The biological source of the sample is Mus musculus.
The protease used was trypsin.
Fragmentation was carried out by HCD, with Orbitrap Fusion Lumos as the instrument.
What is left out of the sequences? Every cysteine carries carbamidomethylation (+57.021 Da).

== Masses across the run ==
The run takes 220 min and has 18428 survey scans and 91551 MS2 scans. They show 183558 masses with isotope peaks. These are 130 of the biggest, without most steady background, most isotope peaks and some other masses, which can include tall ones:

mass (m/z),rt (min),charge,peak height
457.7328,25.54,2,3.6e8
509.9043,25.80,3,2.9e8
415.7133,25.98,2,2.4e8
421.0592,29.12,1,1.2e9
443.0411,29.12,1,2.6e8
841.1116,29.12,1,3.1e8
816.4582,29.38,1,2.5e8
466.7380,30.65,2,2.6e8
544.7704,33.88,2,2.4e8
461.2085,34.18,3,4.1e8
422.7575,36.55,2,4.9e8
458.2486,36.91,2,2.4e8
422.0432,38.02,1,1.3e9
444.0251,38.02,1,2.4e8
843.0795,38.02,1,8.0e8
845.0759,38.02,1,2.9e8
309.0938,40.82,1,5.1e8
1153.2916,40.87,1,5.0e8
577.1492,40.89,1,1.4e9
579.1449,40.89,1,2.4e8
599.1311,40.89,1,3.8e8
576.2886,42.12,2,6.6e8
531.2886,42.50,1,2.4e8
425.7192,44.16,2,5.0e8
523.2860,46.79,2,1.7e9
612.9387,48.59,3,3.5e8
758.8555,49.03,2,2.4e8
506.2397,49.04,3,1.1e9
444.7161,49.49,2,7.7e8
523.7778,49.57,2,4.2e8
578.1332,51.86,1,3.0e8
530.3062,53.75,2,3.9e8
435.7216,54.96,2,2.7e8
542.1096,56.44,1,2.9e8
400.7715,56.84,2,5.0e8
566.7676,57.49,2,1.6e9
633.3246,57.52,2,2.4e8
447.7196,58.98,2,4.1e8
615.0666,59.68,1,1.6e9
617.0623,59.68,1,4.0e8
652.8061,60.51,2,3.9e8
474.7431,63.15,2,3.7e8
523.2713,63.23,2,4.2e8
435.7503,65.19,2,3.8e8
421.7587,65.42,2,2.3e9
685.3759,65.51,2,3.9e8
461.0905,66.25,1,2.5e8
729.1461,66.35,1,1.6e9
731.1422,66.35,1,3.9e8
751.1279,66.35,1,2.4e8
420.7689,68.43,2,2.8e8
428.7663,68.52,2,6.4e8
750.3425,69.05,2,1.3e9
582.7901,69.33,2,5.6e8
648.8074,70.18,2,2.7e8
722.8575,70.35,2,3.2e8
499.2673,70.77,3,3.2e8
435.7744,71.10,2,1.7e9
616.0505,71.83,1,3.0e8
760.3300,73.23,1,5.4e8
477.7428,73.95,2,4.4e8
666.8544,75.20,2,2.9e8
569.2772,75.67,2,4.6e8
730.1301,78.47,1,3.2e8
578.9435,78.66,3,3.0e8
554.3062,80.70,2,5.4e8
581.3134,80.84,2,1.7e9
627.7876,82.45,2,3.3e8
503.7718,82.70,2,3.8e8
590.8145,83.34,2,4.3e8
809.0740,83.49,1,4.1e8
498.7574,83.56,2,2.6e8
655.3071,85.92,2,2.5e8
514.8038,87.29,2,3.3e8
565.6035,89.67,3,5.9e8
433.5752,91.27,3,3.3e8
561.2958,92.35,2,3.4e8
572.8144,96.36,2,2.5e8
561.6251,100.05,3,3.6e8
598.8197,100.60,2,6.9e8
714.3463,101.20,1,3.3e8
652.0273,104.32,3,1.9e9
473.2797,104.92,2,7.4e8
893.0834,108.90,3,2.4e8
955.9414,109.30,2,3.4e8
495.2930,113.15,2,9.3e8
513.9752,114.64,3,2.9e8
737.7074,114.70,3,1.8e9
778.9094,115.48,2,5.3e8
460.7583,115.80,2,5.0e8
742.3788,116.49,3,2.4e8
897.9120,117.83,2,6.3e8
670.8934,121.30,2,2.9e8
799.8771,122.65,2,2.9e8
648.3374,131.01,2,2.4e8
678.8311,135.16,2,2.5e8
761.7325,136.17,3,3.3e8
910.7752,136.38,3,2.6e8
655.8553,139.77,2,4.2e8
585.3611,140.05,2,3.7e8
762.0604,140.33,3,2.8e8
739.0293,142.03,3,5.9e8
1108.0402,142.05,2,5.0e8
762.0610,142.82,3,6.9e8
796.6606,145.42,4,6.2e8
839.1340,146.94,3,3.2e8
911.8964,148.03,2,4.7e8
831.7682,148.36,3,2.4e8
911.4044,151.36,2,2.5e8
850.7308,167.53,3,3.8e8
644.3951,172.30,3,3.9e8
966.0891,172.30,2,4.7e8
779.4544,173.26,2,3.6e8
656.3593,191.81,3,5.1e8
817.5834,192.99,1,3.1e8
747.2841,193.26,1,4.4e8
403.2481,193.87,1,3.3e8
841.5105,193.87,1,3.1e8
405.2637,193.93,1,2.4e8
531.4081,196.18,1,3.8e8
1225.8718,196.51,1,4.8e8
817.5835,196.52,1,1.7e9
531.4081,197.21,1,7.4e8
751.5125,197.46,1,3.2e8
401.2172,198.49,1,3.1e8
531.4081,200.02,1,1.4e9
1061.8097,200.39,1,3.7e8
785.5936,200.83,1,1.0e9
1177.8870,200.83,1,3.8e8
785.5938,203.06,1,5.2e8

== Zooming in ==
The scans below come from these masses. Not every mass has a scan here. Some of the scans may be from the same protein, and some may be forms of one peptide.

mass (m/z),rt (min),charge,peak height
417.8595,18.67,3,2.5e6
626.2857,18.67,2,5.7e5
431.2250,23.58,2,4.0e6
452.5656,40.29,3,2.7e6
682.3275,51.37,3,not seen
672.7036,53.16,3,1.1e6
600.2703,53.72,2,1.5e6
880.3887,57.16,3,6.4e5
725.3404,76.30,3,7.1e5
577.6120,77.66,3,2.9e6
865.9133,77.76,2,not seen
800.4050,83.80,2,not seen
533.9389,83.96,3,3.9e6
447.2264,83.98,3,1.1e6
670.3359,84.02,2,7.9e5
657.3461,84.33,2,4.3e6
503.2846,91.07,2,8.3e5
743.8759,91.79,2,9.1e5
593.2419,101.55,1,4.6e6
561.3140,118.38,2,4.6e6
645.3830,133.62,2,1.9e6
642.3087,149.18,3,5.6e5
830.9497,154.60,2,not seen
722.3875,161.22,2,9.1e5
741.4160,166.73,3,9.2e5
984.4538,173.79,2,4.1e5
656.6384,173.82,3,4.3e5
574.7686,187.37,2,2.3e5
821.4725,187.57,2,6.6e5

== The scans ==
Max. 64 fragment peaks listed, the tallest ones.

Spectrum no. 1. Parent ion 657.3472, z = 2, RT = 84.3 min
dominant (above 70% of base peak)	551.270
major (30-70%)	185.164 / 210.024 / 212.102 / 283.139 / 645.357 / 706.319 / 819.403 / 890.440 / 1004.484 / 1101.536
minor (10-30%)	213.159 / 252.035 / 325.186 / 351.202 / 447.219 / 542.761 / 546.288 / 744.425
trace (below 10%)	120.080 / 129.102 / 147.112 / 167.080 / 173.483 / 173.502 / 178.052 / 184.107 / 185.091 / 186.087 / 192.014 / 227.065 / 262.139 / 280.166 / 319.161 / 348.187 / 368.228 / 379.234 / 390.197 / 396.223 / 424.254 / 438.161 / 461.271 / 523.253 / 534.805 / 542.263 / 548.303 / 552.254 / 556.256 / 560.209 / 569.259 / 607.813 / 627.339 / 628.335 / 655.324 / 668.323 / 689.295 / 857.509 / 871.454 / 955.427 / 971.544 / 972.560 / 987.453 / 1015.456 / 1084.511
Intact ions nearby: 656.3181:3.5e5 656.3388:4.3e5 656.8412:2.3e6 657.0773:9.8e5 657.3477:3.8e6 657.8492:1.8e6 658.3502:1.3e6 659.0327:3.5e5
Best candidate: VLPNAICVGAGDK (0.99)
Matched peaks: [(551.270, "y11++"), (706.319, "y7"), (212.102, "internal PN"), (890.440, "y9"), (1101.536, "y11"), (283.139, "internal PNA"), (1004.484, "y10"), (185.164, "a2"), (819.403, "y8"), (447.219, "y5"), (325.186, "internal LPN"), (542.761, "y11-NH3++"), (546.288, "y6"), (213.159, "b2"), (396.223, "internal LPNA"), (184.107, "internal PN-CO"), (319.161, "y3"), (129.102, "y1-H2O"), (424.254, "b4"), (147.112, "y1"), (655.324, "internal PNAICV"), (542.263, "y11-H2O++"), (390.197, "y4"), (607.813, "y12++"), (689.295, "y7-NH3"), (556.256, "internal PNAIC"), (987.453, "y10-NH3"), (262.139, "y2"), (186.087, "internal NA"), (1084.511, "y11-NH3")]

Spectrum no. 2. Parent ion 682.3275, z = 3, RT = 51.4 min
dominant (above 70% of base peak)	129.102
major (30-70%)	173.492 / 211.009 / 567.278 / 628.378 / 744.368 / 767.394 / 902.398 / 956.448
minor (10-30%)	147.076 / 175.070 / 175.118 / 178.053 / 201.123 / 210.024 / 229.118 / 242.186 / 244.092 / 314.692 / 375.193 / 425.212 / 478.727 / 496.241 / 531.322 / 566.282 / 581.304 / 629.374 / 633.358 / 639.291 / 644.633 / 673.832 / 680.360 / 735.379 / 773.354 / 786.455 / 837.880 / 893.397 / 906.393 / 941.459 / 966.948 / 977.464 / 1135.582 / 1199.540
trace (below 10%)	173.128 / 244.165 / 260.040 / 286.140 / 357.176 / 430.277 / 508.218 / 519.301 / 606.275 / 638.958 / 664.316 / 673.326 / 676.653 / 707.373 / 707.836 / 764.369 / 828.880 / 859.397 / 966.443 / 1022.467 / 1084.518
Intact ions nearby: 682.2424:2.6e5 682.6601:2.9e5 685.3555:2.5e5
Best candidate: IKEEMSKDQPDYGVYSR (0.99)
Matched peaks: [(902.398, "y15++"), (956.448, "y8"), (744.368, "y6"), (644.633, "y16+++"), (581.304, "y5"), (893.397, "y15-H2O++"), (837.880, "y14++"), (242.186, "b2"), (773.354, "y13++"), (1199.540, "y10"), (478.727, "y8++"), (966.948, "y16++ isotope"), (425.212, "y3"), (175.118, "y1"), (859.397, "y7"), (707.836, "y12++"), (1084.518, "y9"), (664.316, "y11++"), (966.443, "y16++"), (828.880, "y14-H2O++"), (676.653, "p-NH3+++")]

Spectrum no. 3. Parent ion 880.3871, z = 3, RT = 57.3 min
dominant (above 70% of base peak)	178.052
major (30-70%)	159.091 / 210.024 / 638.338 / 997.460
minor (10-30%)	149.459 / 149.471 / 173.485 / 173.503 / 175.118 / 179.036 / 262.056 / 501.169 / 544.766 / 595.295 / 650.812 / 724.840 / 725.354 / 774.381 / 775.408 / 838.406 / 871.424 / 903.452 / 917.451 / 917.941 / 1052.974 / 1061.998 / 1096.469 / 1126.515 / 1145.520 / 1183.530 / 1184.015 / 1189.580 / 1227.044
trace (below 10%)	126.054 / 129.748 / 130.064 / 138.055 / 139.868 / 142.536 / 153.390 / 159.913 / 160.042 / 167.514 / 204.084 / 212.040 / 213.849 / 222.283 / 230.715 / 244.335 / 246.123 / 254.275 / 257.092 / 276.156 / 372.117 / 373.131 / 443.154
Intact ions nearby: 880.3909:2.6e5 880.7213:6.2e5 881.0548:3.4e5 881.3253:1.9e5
Best candidate: WSDEQCASQVMQTGQQHPQTHR (0.99)
Matched peaks: [(638.338, "y5"), (997.460, "y17++"), (159.091, "Imm-W"), (724.840, "y12++"), (1183.530, "y20++"), (774.381, "y13++"), (1227.044, "y21++"), (917.451, "y16++"), (175.118, "y1"), (775.408, "y6"), (903.452, "y7"), (650.812, "y11-NH3++"), (595.295, "y10++"), (1189.580, "y10"), (544.766, "y9++"), (838.406, "y14++"), (1052.974, "y18-NH3++"), (246.123, "a2")]

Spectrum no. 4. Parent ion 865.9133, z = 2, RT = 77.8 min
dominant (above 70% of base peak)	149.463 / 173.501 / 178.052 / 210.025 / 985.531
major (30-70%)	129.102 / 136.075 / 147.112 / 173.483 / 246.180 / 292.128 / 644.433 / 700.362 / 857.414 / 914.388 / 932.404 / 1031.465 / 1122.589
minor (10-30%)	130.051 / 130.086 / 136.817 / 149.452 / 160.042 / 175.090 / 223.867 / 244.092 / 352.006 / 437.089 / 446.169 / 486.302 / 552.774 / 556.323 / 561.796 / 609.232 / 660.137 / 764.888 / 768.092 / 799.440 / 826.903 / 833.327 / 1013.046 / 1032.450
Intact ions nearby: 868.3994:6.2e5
Best candidate: AMNEYHSVVYYQVK (0.99)
Matched peaks: [(985.531, "y8"), (1122.589, "y9"), (136.075, "Imm-Y"), (700.362, "y5"), (1031.465, "b9"), (147.112, "y1"), (129.102, "y1-H2O"), (914.388, "b8-H2O"), (932.404, "b8"), (857.414, "p-NH3++"), (246.180, "y2"), (292.128, "internal YQ"), (175.090, "a2"), (764.888, "y12++"), (833.327, "b7"), (609.232, "b5"), (446.169, "b4"), (244.092, "internal NE"), (799.440, "y6"), (561.796, "y9++"), (130.086, "y1-NH3")]

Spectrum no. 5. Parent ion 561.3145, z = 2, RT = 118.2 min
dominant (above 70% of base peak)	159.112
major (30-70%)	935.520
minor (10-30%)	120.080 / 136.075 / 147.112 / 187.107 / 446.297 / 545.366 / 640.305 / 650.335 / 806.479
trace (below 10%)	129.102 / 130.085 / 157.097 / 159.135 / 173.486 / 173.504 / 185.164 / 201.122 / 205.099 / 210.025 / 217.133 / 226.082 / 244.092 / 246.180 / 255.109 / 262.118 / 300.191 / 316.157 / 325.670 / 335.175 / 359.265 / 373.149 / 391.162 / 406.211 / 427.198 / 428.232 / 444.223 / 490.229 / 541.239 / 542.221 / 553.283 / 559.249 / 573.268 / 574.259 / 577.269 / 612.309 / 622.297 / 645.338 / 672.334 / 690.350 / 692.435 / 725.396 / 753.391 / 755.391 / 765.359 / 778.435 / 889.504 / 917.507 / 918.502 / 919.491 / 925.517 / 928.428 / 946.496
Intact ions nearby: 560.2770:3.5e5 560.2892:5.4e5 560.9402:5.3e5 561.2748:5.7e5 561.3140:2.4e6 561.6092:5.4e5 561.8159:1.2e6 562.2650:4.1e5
Best candidate: SVENFVSLVK (0.99)
Matched peaks: [(159.112, "a2"), (935.520, "y8"), (187.107, "b2"), (446.297, "y4"), (806.479, "y7"), (147.112, "y1"), (545.366, "y5"), (120.080, "Imm-F"), (692.435, "y6"), (246.180, "y2"), (129.102, "y1-H2O"), (130.085, "y1-NH3"), (391.162, "internal ENF"), (918.502, "y8-NH3"), (917.507, "y8-H2O"), (244.092, "internal EN"), (373.149, "internal ENF-H2O"), (359.265, "y3"), (201.122, "internal SL"), (226.082, "internal EN-H2O"), (559.249, "b5-H2O"), (262.118, "internal NF"), (300.191, "internal VSL"), (490.229, "internal VENF")]

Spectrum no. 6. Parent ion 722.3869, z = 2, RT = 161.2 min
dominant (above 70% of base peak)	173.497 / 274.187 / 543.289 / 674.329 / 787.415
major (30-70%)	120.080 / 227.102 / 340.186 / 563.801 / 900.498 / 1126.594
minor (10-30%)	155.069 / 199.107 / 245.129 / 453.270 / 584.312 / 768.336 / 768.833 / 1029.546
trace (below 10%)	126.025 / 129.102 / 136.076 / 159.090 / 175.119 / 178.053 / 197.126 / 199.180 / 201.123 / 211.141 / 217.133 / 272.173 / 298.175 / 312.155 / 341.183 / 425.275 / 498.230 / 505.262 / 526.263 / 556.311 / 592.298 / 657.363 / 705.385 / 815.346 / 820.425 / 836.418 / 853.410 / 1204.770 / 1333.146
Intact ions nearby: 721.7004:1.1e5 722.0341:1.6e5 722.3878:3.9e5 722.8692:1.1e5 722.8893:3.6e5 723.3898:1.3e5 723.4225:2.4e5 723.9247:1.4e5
Best candidate: LGFPEIIMPGDVR (0.99)
Matched peaks: [(787.415, "y7"), (674.329, "y6"), (543.289, "y5"), (274.187, "y2"), (227.102, "internal PE"), (340.186, "internal PEI"), (1126.594, "y10"), (120.080, "Imm-F"), (900.498, "y8"), (563.801, "y10++"), (1029.546, "y9"), (453.270, "internal PEII"), (199.107, "internal PE-CO"), (584.312, "internal PEIIM"), (245.129, "internal FP"), (175.119, "y1"), (217.133, "internal FP-CO"), (657.363, "b6"), (526.263, "b5-H2O")]

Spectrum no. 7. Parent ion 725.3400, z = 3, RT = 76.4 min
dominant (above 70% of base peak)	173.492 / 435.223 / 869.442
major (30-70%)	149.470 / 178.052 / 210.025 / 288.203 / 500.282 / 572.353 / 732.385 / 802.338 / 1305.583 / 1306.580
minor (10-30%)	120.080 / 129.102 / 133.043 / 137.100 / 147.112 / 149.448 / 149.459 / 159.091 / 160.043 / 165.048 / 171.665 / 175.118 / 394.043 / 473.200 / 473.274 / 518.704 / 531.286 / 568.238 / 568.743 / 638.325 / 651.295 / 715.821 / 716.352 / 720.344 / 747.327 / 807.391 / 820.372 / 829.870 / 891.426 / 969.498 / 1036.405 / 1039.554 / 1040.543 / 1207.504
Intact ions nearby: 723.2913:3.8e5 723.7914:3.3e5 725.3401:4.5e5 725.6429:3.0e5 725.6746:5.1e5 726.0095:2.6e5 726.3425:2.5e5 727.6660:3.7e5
Best candidate: FREEPGCCVAVHCVAGLGR (0.90)
Matched peaks: [(869.442, "y8"), (435.223, "y8++"), (732.385, "y7"), (1306.580, "b11 isotope"), (572.353, "y6"), (1305.583, "b11"), (1036.405, "b8"), (1039.554, "y10"), (518.704, "b8++"), (175.118, "y1"), (568.743, "b9++ isotope"), (133.043, "Imm-C(cam)"), (473.274, "y5"), (568.238, "b9++"), (120.080, "Imm-F")]

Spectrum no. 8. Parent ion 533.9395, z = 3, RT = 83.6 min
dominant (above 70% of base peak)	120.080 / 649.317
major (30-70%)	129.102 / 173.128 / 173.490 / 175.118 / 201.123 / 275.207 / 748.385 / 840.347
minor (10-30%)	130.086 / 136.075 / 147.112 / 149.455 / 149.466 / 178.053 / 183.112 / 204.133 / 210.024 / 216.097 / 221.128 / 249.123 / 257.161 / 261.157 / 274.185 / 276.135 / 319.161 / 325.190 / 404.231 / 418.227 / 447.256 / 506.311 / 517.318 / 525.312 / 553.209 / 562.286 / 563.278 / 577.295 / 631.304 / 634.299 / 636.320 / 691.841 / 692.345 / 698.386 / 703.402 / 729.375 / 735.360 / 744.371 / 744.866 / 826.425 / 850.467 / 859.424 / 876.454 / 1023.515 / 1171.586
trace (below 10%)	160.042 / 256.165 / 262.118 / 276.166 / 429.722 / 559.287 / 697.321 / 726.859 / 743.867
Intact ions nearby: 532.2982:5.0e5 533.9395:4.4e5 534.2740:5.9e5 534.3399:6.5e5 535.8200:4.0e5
Best candidate: LSQTFFQVSDGDKK (0.99)
Matched peaks: [(120.080, "Imm-F"), (649.317, "y6"), (748.385, "y7"), (129.102, "y1-H2O"), (275.207, "y2"), (201.123, "b2"), (173.128, "a2"), (692.345, "y12-NH3++ isotope"), (147.112, "y1"), (447.256, "y4"), (1023.515, "y9"), (183.112, "b2-H2O"), (691.841, "y12-NH3++"), (216.097, "internal SQ"), (859.424, "y8-NH3"), (249.123, "internal TF"), (876.454, "y8"), (562.286, "y5"), (221.128, "internal TF-CO"), (276.135, "internal FQ"), (631.304, "y6-H2O"), (577.295, "b5"), (636.320, "y11++"), (130.086, "y1-NH3"), (735.360, "y13-NH3++"), (429.722, "y8-H2O++"), (743.867, "y13++"), (559.287, "b5-H2O")]

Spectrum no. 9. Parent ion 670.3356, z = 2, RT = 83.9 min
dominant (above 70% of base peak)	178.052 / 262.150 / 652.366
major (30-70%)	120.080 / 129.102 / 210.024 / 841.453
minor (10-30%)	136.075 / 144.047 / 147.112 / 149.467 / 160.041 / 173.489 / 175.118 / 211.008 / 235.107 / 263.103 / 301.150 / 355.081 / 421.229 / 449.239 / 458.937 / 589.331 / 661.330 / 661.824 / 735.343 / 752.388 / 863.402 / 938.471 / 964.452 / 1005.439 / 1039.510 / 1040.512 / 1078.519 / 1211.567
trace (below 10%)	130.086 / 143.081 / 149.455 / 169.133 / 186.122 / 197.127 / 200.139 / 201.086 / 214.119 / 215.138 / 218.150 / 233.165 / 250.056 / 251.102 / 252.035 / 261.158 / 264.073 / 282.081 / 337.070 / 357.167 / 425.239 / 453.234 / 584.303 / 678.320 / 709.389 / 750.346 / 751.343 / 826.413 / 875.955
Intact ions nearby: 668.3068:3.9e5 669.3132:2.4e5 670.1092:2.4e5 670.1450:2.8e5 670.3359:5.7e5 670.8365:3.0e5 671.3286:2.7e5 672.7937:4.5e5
Best candidate: KGDTWYLVDSR (0.99)
Matched peaks: [(262.150, "y2"), (1078.519, "b9"), (136.075, "Imm-Y"), (752.388, "y6"), (1211.567, "y10"), (938.471, "y7"), (589.331, "y5"), (175.118, "y1"), (661.330, "p-H2O++"), (1040.512, "y8 isotope"), (301.150, "b3"), (1039.510, "y8"), (661.824, "p-NH3++"), (751.343, "b6"), (186.122, "b2")]

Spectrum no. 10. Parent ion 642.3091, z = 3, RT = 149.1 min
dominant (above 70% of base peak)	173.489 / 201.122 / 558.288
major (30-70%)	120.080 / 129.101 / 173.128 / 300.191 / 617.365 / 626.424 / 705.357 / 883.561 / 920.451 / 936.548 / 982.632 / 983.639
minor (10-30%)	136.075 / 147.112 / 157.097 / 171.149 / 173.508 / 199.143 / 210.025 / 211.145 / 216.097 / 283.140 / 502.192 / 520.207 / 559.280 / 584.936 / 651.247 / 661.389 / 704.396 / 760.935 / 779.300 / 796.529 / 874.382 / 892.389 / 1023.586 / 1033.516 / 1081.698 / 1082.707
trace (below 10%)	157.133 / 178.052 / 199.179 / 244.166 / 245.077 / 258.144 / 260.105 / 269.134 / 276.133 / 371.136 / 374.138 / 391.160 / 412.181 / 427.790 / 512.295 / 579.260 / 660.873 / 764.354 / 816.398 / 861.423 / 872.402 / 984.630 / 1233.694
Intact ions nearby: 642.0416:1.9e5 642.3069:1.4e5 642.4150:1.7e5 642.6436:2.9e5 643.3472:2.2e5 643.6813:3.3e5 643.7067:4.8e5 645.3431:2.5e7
Best candidate: EDFQMQLLSQFPNAEK (0.99)
Matched peaks: [(558.288, "y5"), (920.451, "y8"), (120.080, "Imm-F"), (705.357, "y6"), (129.101, "y1-H2O"), (502.192, "b4-H2O"), (779.300, "b6"), (892.389, "b7"), (874.382, "b7-H2O"), (147.112, "y1"), (1033.516, "y9"), (651.247, "b5"), (283.140, "internal PNA"), (520.207, "b4"), (374.138, "b3-H2O"), (258.144, "y2-H2O"), (816.398, "y7-NH3"), (391.160, "internal DFQ"), (245.077, "b2"), (412.181, "internal PNAE")]
Probable second peptide in the scan: TVVVSGLPVGLLK [z=2] - b2 201.122, b3 300.191, y6 626.424, y8 796.529, y9 883.561, y10 982.632, y11 1081.698

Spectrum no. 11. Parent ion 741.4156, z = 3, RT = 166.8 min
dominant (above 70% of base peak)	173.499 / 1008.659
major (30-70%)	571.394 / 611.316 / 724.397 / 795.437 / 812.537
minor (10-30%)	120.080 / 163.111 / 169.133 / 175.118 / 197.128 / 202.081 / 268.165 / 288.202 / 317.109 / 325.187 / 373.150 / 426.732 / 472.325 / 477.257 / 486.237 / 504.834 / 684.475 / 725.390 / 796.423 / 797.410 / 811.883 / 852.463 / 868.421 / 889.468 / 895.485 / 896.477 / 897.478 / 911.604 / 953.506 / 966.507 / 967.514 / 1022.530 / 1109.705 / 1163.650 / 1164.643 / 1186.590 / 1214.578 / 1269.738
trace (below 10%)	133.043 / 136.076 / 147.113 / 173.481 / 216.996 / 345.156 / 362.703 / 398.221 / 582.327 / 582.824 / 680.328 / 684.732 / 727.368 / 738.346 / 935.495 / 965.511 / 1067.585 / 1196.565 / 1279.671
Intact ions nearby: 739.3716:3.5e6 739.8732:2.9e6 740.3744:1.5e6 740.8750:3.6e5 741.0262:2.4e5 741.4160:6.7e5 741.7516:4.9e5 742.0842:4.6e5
Best candidate: RDPELLAGTCTPVQLVALIR (0.99)
Matched peaks: [(1008.659, "y9"), (724.397, "b6"), (812.537, "y7"), (795.437, "b7"), (571.394, "y5"), (611.316, "b5"), (684.475, "y6"), (169.133, "internal PV-CO"), (852.463, "b8"), (1109.705, "y10"), (197.128, "internal PV"), (1214.578, "b11"), (504.834, "y9++"), (472.325, "y4"), (953.506, "b9"), (426.732, "b8++"), (1186.590, "a11"), (477.257, "b9++"), (288.202, "y2"), (325.187, "internal PVQ"), (911.604, "y8"), (175.118, "y1"), (1269.738, "y11"), (362.703, "b6++"), (398.221, "b7++"), (935.495, "b9-H2O"), (1196.565, "b11-H2O"), (133.043, "Imm-C(cam)")]

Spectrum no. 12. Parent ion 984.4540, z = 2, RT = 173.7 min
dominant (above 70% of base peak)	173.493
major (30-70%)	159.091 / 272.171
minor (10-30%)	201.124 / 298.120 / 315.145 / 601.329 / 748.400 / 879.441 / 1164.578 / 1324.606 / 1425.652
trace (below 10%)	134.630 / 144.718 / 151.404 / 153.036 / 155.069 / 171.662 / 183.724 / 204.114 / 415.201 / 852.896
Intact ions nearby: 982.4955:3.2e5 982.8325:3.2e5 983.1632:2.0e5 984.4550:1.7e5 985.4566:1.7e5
Best candidate: DLWQTCGDLMFSLEPR (0.99)
Matched peaks: [(159.091, "Imm-W"), (272.171, "y2"), (1324.606, "y11"), (601.329, "y5"), (1425.652, "y12"), (315.145, "internal WQ"), (1164.578, "y10"), (748.400, "y6"), (879.441, "y7"), (201.124, "a2"), (415.201, "b3")]

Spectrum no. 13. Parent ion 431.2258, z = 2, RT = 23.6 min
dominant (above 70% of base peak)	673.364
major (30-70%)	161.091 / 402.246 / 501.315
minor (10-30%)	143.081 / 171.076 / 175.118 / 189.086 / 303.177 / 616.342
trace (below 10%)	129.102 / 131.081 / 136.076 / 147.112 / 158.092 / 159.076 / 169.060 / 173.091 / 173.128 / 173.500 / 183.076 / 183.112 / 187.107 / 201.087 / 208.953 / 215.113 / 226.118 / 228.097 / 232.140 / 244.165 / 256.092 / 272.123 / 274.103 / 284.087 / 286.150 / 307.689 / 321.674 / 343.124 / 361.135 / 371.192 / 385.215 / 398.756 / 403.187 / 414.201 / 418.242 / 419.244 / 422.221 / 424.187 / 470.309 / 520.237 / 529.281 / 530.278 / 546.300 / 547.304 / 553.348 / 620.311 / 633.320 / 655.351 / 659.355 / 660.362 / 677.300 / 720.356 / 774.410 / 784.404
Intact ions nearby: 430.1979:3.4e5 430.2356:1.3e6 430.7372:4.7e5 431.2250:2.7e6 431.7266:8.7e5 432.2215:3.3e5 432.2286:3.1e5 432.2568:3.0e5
Best candidate: STGDVVAGR (0.99)
Matched peaks: [(673.364, "y7"), (402.246, "y4"), (501.315, "y5"), (161.091, "a2"), (303.177, "y3"), (189.086, "b2"), (616.342, "y6"), (175.118, "y1"), (171.076, "b2-H2O"), (286.150, "y3-NH3"), (232.140, "y2"), (361.135, "b4"), (274.103, "internal TGD"), (228.097, "b3-H2O"), (272.123, "internal GDV"), (158.092, "y1-NH3"), (343.124, "b4-H2O"), (215.113, "y2-NH3"), (159.076, "internal TG"), (371.192, "internal GDVV"), (385.215, "y4-NH3"), (774.410, "y8"), (422.221, "p-H2O++"), (655.351, "y7-H2O"), (131.081, "internal TG-CO"), (256.092, "internal TGD-H2O")]

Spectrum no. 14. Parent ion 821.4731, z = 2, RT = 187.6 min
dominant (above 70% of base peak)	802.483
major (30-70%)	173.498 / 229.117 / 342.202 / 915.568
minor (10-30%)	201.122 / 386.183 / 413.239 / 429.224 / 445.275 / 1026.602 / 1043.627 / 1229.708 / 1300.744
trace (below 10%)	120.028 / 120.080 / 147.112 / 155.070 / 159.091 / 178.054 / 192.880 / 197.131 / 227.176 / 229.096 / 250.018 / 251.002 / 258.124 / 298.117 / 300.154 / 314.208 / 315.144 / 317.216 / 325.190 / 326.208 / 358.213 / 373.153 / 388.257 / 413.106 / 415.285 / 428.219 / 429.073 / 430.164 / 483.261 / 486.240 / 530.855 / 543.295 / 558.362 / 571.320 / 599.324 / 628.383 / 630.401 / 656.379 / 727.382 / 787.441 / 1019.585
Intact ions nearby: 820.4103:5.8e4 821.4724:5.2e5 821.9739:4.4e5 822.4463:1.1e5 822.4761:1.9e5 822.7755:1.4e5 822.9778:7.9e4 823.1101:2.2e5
Best candidate: DLIAWQIPFLGAGIK (0.99)
Matched peaks: [(802.483, "y8"), (342.202, "b3"), (229.117, "b2"), (915.568, "y9"), (413.239, "b4"), (201.122, "a2"), (1043.627, "y10"), (445.275, "y5"), (1229.708, "y11"), (1300.744, "y12"), (1026.602, "y10-NH3"), (386.183, "internal AWQ"), (315.144, "internal WQ"), (159.091, "Imm-W"), (258.124, "internal AW"), (599.324, "b5"), (543.295, "internal PFLGAG"), (727.382, "b6"), (558.362, "y6"), (317.216, "y3"), (358.213, "internal IPF"), (120.080, "Imm-F"), (388.257, "y4"), (147.112, "y1"), (227.176, "internal LI"), (314.208, "a3")]

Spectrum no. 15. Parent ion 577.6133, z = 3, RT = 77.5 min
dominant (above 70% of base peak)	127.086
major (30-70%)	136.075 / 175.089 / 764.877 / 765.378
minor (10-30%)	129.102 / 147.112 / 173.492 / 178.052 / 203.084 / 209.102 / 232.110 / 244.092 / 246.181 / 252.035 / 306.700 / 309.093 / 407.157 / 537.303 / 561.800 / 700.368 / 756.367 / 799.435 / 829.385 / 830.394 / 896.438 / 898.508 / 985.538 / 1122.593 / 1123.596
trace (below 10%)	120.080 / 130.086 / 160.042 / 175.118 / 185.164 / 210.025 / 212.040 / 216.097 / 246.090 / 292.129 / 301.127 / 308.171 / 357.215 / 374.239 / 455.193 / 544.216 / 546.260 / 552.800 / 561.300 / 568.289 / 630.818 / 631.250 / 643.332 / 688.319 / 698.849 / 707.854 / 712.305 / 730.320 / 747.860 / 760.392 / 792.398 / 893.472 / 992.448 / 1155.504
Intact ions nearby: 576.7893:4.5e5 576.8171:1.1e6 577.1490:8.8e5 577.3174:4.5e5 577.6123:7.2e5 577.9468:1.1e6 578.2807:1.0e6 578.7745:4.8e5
The same neutral mass as scan 4, in a different charge state and at about the same time. Shared peaks include scan 4's y1, y2, y5, y6, y8, y9, y9++ and y12++.
Best candidate: AMNEYHSVVYYQVK (0.99)
Matched peaks: [(175.089, "a2"), (765.378, "y12++ isotope"), (136.075, "Imm-Y"), (764.877, "y12++"), (985.538, "y8"), (700.368, "y5"), (799.435, "y6"), (537.303, "y4"), (147.112, "y1"), (244.092, "internal NE"), (756.367, "y12-NH3++"), (129.102, "y1-H2O"), (246.181, "y2"), (561.800, "y9++"), (203.084, "b2"), (830.394, "y13++"), (1123.596, "y9 isotope"), (898.508, "y7"), (1122.593, "y9"), (407.157, "internal NEY"), (130.086, "y1-NH3"), (301.127, "internal YH"), (357.215, "y3-NH3"), (292.129, "internal YQ"), (374.239, "y3"), (216.097, "internal NE-CO"), (544.216, "internal NEYH"), (455.193, "internal YYQ"), (698.849, "y11-H2O++"), (643.332, "y10++"), (246.090, "internal MN"), (552.800, "y9-H2O++"), (707.854, "y11++")]

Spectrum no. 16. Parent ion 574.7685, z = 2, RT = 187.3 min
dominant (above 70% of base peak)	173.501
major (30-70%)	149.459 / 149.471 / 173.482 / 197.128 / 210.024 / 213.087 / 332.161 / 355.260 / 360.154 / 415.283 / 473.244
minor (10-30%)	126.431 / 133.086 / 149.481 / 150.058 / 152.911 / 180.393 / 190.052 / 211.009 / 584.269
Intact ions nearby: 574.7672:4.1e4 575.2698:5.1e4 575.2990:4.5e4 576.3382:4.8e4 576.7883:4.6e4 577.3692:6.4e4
Best candidate: [-17.0265]-QIPDFLSTNM (0.60)
Matched peaks: [(197.128, "a2"), (584.269, "b5"), (150.058, "y1")]

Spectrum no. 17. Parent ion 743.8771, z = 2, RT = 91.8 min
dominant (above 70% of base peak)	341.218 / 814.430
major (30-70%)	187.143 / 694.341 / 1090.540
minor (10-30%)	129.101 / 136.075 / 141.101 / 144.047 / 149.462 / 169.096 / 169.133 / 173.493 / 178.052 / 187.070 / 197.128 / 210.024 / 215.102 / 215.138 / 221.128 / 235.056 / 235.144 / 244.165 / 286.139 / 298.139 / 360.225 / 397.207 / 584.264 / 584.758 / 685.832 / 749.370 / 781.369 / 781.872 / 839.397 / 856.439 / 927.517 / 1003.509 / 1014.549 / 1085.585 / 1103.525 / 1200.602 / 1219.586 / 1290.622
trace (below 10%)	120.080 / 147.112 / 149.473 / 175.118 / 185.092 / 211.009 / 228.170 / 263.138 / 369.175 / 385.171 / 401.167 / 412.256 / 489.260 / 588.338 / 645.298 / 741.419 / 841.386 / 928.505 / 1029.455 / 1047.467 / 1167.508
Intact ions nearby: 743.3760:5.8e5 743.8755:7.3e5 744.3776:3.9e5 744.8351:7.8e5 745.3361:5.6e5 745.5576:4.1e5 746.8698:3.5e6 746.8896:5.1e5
Best candidate: VPAESFDLESAPPK (0.99)
Matched peaks: [(341.218, "y3"), (694.341, "y13++"), (1090.540, "y10"), (1290.622, "y12"), (298.139, "internal PAE"), (129.101, "y1-H2O"), (169.133, "a2"), (1219.586, "y11"), (197.128, "b2"), (1003.509, "y9"), (244.165, "y2"), (856.439, "y8"), (397.207, "b4"), (685.832, "y13-NH3++"), (147.112, "y1"), (741.419, "y7"), (412.256, "y4"), (120.080, "Imm-F"), (385.171, "internal PAES")]
Probable second peptide in the scan: ADVDASLPEVEGGVK [z=2] - b2 187.070, b3 286.139, y4 360.225, b4 401.167, y6 588.338, y8 814.430, y9 927.517, y10 1014.549, y11 1085.585, y12 1200.602

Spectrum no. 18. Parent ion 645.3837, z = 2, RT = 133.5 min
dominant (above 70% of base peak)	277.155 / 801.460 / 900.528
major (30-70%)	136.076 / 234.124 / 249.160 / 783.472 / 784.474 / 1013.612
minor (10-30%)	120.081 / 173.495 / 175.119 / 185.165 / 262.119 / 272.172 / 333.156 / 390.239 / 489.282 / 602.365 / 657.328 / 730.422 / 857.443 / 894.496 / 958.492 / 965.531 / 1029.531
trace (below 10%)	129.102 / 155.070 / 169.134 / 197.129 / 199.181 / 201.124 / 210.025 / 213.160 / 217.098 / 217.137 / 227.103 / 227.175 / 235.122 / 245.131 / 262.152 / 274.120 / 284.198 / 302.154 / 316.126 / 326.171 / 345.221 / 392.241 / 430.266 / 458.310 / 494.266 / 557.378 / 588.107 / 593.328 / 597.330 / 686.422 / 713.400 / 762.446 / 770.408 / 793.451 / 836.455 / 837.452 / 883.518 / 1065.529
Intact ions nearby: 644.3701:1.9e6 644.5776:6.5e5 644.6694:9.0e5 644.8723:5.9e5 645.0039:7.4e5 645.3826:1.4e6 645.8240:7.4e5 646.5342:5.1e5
Best candidate: YLIVAQLNLSR (0.99)
Matched peaks: [(801.460, "y7"), (277.155, "b2"), (900.528, "y8"), (249.160, "a2"), (1013.612, "y9"), (784.474, "b7-H2O isotope"), (783.472, "b7-H2O"), (136.076, "Imm-Y"), (730.422, "y6"), (390.239, "b3"), (602.365, "y5"), (185.165, "internal IV-CO"), (489.282, "y4"), (175.119, "y1"), (213.160, "internal IV"), (199.181, "internal LI-CO"), (201.124, "internal LS"), (262.152, "y2"), (713.400, "y6-NH3"), (227.175, "internal LI"), (284.198, "internal IVA")]
Probable second peptide in the scan: NFATSLYSM[+15.9949]IK [z=2] - b2 262.119, b3 333.156, y4 494.266, y5 657.328, y6 770.408, y7 857.443, y8 958.492, y9 1029.531

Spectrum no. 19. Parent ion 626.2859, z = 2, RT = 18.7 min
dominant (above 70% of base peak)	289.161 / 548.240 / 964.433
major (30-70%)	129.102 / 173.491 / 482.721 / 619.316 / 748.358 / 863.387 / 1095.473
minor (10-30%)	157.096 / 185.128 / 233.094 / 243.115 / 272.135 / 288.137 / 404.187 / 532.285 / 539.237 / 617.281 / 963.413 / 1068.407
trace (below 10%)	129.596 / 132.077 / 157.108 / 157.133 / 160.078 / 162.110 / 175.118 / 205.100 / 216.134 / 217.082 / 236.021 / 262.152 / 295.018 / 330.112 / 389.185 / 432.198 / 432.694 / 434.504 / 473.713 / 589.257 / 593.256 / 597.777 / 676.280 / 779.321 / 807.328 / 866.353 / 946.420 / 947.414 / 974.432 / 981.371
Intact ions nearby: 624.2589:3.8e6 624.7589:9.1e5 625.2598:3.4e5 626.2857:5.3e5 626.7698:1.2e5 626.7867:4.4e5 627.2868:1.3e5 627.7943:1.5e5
Best candidate: GVMTDESKDNR (0.99)
Matched peaks: [(964.433, "y8"), (289.161, "y2"), (548.240, "y9++"), (863.387, "y7"), (129.102, "a2"), (1095.473, "y9"), (482.721, "y8++"), (619.316, "y5"), (748.358, "y6"), (157.096, "b2"), (963.413, "b9"), (233.094, "internal MT"), (617.281, "p-H2O++"), (404.187, "y3"), (272.135, "y2-NH3"), (288.137, "b3"), (532.285, "y4"), (389.185, "b4"), (473.713, "y8-H2O++"), (432.198, "y7++"), (205.100, "internal MT-CO"), (175.118, "y1"), (597.777, "y10++"), (947.414, "y8-NH3"), (589.257, "y10-NH3++"), (946.420, "y8-H2O"), (217.082, "internal TD"), (216.134, "internal SK"), (157.108, "y1-H2O")]

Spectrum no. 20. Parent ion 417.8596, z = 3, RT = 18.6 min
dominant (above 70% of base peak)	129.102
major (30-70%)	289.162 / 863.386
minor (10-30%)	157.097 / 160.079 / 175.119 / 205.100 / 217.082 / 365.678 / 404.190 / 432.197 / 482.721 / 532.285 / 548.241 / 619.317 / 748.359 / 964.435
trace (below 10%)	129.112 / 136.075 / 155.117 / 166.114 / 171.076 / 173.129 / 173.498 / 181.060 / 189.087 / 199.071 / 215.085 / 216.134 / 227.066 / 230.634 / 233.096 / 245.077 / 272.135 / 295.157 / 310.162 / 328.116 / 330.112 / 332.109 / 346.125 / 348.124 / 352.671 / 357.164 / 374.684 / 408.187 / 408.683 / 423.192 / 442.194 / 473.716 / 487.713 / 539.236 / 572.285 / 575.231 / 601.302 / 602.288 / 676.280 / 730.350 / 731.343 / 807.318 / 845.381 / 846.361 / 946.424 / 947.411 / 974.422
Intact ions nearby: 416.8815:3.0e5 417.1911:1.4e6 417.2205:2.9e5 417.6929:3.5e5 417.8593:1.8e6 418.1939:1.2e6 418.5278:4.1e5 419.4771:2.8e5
The same neutral mass as scan 19, in a different charge state and at about the same time. The peaks in common include that scan's y4, y5, y6, y7, y7++, y8, y8++ and y9++.
Best candidate: GVMTDESKDNR (0.99)
Matched peaks: [(129.102, "a2"), (289.162, "y2"), (863.386, "y7"), (619.317, "y5"), (748.359, "y6"), (482.721, "y8++"), (157.097, "b2"), (964.435, "y8"), (365.678, "y6-H2O++"), (217.082, "internal TD"), (404.190, "y3"), (205.100, "internal MT-CO"), (432.197, "y7++"), (175.119, "y1"), (548.241, "y9++"), (532.285, "y4"), (272.135, "y2-NH3"), (233.096, "internal MT"), (374.684, "y6++"), (199.071, "internal TD-H2O"), (539.236, "b10++"), (245.077, "internal DE"), (473.716, "y8-H2O++"), (730.350, "y6-H2O"), (310.162, "y5++"), (189.087, "internal TD-CO"), (348.124, "internal MTD"), (846.361, "y7-NH3"), (330.112, "internal MTD-H2O"), (346.125, "internal TDE"), (227.066, "internal DE-H2O"), (216.134, "internal SK"), (215.085, "internal MT-H2O"), (602.288, "y5-NH3"), (845.381, "y7-H2O"), (947.411, "y8-NH3"), (946.424, "y8-H2O"), (129.112, "Imm-R"), (332.109, "internal DES"), (328.116, "internal TDE-H2O"), (601.302, "y5-H2O"), (423.192, "y7-H2O++")]

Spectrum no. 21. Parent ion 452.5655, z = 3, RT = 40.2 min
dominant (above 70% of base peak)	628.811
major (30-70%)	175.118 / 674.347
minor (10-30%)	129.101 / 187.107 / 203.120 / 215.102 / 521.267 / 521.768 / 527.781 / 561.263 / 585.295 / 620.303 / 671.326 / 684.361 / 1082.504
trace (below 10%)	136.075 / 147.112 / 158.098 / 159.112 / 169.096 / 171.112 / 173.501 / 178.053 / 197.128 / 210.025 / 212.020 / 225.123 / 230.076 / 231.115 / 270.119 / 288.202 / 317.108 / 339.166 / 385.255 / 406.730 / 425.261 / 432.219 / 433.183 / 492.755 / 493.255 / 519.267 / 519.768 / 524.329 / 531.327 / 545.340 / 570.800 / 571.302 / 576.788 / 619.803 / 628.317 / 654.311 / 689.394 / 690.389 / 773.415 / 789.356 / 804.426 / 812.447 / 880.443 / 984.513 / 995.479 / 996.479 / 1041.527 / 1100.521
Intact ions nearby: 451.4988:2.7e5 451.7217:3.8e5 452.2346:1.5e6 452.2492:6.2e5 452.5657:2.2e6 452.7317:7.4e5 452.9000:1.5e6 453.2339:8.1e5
Best candidate: VSDNLRPFHDR (0.95)
Matched peaks: [(628.811, "y10++"), (175.118, "y1"), (527.781, "y8++"), (671.326, "y5"), (187.107, "b2"), (585.295, "y9++"), (620.303, "y10-NH3++"), (159.112, "a2"), (169.096, "b2-H2O"), (619.803, "y10-H2O++"), (519.768, "y8-NH3++ isotope"), (230.076, "internal DN"), (519.267, "y8-NH3++"), (317.108, "internal SDN")]
Probable second peptide in the scan: VDVGGDKCVHLR [z=3] - b2 215.102, y2 288.202, y3 425.261, y4 524.329, y5 684.361, y9 1041.527

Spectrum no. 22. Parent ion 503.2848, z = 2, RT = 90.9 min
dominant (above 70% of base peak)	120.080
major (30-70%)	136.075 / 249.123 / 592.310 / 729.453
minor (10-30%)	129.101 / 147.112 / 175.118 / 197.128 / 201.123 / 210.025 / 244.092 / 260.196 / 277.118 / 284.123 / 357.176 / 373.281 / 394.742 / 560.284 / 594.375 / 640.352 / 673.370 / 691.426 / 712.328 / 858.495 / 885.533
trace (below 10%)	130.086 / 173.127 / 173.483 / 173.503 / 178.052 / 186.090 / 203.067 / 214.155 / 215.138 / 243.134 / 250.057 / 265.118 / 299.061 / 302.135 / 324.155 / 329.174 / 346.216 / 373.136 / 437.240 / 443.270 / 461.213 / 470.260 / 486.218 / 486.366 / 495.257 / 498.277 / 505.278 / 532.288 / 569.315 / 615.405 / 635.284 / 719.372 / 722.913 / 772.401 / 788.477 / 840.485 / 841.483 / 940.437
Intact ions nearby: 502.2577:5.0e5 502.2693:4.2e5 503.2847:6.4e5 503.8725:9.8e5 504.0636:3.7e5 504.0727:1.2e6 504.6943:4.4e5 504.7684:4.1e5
Best candidate: FENEIILK (0.99)
Matched peaks: [(120.080, "Imm-F"), (249.123, "a2"), (729.453, "y6"), (260.196, "y2"), (147.112, "y1"), (858.495, "y7"), (357.176, "internal NEI"), (277.118, "b2"), (129.101, "y1-H2O"), (373.281, "y3"), (470.260, "internal NEII"), (841.483, "y7-H2O isotope"), (130.086, "y1-NH3"), (840.485, "y7-H2O"), (486.366, "y4"), (615.405, "y5"), (486.218, "internal ENEI"), (373.136, "internal ENE")]

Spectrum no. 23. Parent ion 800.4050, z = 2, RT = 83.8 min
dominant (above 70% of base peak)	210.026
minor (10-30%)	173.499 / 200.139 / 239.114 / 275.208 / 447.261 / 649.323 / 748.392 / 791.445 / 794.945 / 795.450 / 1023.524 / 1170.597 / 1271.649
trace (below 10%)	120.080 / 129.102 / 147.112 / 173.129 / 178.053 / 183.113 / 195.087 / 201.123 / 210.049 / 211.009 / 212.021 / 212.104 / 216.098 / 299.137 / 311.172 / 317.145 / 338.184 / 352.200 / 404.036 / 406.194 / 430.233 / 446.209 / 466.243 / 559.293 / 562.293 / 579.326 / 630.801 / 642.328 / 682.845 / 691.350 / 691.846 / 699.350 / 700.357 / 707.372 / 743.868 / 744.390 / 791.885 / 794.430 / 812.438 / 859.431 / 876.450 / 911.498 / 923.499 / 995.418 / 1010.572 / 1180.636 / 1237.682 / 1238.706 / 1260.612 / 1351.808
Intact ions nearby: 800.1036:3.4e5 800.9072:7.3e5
The same neutral mass as scan 8, at another charge and at about the same time. The peaks in common include scan 8's y2, y4, y5, y6, y7, y8, y9 and y13++.
Best candidate: LSQTFFQVSDGDKK (0.99)
Matched peaks: [(1023.524, "y9"), (649.323, "y6"), (1170.597, "y10"), (748.392, "y7"), (1271.649, "y11"), (275.208, "y2"), (447.261, "y4"), (876.450, "y8"), (691.846, "y12-NH3++"), (859.431, "y8-NH3"), (311.172, "b3-H2O"), (700.357, "y12++"), (743.868, "y13++"), (147.112, "y1"), (691.350, "y12-H2O++"), (183.113, "b2-H2O"), (201.123, "b2"), (120.080, "Imm-F"), (430.233, "b4"), (559.293, "b5-H2O"), (173.129, "a2"), (791.885, "p-NH3++"), (562.293, "y5")]

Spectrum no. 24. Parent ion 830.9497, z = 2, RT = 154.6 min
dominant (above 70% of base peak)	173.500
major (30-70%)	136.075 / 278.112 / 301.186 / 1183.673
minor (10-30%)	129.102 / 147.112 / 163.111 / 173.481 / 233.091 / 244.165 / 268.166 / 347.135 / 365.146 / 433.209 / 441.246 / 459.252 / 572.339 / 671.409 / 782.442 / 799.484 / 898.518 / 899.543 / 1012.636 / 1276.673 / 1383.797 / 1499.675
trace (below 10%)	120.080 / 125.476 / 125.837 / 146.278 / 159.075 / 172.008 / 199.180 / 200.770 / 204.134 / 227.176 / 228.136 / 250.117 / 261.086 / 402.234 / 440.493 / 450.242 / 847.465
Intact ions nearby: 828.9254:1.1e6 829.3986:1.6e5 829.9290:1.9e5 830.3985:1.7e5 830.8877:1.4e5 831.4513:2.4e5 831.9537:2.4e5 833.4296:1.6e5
Best candidate: YNSLGDLVQVLGTPGK (0.99)
Matched peaks: [(301.186, "y3"), (136.075, "Imm-Y"), (1183.673, "y12"), (278.112, "b2"), (347.135, "b3-H2O"), (365.146, "b3"), (459.252, "y5"), (572.339, "y6"), (671.409, "y7"), (147.112, "y1"), (441.246, "y5-H2O"), (129.102, "y1-H2O"), (1383.797, "y14"), (782.442, "y8-NH3"), (402.234, "y4"), (204.134, "y2"), (250.117, "a2"), (261.086, "b2-NH3"), (159.075, "internal GT")]

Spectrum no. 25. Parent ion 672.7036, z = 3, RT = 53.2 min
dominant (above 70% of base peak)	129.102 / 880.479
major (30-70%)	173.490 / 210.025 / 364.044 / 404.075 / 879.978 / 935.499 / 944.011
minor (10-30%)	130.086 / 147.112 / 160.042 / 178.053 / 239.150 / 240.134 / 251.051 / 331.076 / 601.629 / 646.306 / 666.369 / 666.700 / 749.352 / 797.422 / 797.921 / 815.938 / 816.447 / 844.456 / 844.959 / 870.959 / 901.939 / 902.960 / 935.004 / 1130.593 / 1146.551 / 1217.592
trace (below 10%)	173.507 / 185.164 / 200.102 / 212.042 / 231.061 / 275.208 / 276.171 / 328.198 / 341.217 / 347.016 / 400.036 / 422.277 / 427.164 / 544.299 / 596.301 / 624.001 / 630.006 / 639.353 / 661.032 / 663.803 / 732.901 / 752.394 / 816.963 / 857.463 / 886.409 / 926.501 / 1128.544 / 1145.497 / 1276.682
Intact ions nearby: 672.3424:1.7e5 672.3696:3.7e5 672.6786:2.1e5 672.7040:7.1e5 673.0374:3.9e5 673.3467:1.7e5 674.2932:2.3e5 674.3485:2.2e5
Best candidate: none found

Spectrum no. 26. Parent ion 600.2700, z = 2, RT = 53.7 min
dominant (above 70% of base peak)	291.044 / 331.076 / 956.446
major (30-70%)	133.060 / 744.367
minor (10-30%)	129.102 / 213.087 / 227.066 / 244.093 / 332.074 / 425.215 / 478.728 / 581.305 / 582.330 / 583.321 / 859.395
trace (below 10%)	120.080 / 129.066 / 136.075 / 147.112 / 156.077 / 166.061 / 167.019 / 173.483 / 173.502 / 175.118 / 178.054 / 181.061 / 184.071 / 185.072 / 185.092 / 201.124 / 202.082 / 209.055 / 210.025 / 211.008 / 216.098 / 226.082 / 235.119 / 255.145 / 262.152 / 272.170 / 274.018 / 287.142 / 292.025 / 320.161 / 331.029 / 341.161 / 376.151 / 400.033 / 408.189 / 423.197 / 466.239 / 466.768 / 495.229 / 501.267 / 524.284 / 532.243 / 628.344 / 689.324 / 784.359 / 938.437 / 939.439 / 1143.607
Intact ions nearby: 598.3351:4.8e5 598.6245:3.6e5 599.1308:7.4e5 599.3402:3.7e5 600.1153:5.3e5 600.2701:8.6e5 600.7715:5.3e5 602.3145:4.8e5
Relative to scan 2, this peptide measures about 845.44 Da lighter. The peaks in common include scan 2's y1, y3, y5, y6, y7, y8 and y8++.
Best candidate: DQPDYGVYSR (0.99)
Matched peaks: [(956.446, "y8"), (744.367, "y6"), (244.093, "b2"), (581.305, "y5"), (478.728, "y8++"), (859.395, "y7"), (227.066, "b2-NH3"), (425.215, "y3"), (136.075, "Imm-Y"), (175.118, "y1"), (524.284, "y4"), (226.082, "b2-H2O"), (216.098, "a2"), (376.151, "internal PDY"), (320.161, "internal YGV"), (532.243, "internal PDYGV"), (262.152, "y2"), (938.437, "y8-H2O"), (408.189, "y3-NH3")]

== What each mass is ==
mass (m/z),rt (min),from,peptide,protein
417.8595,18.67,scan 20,GVMTDESKDNR,Dock2
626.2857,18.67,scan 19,GVMTDESKDNR,Dock2
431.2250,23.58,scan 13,STGDVVAGR,Dpp3
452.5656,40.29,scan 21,VSDNLRPFHDR,Dock2
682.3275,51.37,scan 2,IKEEMSKDQPDYGVYSR,Dock2
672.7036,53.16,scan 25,unknown,-
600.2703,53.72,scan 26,DQPDYGVYSR,Dock2
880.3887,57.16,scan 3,WSDEQCASQVMQTGQQHPQTHR,Dock2
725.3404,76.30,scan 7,FREEPGCCVAVHCVAGLGR,Ptp4a2
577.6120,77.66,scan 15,AMNEYHSVVYYQVK,Dock2
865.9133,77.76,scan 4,AMNEYHSVVYYQVK,Dock2
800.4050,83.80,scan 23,LSQTFFQVSDGDKK,Dock2
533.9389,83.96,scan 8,LSQTFFQVSDGDKK,Dock2
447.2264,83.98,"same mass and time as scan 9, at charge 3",KGDTWYLVDSR,Usp15
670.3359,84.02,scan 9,KGDTWYLVDSR,Usp15
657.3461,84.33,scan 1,VLPNAICVGAGDK,Dock2
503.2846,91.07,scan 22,FENEIILK,Dock2
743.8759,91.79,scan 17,VPAESFDLESAPPK,Dock2
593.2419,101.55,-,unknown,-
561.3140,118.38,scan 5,SVENFVSLVK,Dock2
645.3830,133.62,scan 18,YLIVAQLNLSR,Nhlrc3
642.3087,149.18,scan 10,EDFQMQLLSQFPNAEK,Dock2
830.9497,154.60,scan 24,YNSLGDLVQVLGTPGK,Nhlrc3
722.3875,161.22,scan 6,LGFPEIIMPGDVR,Dock2
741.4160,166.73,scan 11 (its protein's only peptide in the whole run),RDPELLAGTCTPVQLVALIR,Minpp1 (rests on one peptide)
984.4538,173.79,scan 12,DLWQTCGDLMFSLEPR,Dpp3
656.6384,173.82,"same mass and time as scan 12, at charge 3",DLWQTCGDLMFSLEPR,Dpp3
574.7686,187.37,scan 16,[-17.0265]-QIPDFLSTNM (uncertain),"Dock2, if the peptide is right"
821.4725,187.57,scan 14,DLIAWQIPFLGAGIK,Dock2

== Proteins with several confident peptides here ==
- Scans 1, 2, 3, 4, 5, 6, 8, 10, 14, 15, 17, 19, 20, 21, 22, 23 and 26: 14 peptides of Dedicator of cytokinesis protein 2 (Dock2, Q8C3J5). These scans cover residues 198-214, 411-423, 459-485, 1127-1134, 1169-1178, 1189-1199, 1252-1273, 1371-1386, 1570-1584, 1590-1600, 1660-1673 and 1781-1794 of its 1828 residues. Scan 16 may belong here too.
- Scans 12 and 13: 2 peptides of Dipeptidyl peptidase 3 (Dpp3, Q99KK7). These scans cover residues 142-157 and 630-638 of its 738 residues.
- Scans 18 and 24: 2 peptides of NHL repeat-containing protein 3 (Nhlrc3, Q8CCH2). These scans cover residues 138-153 and 271-281 of its 347 residues.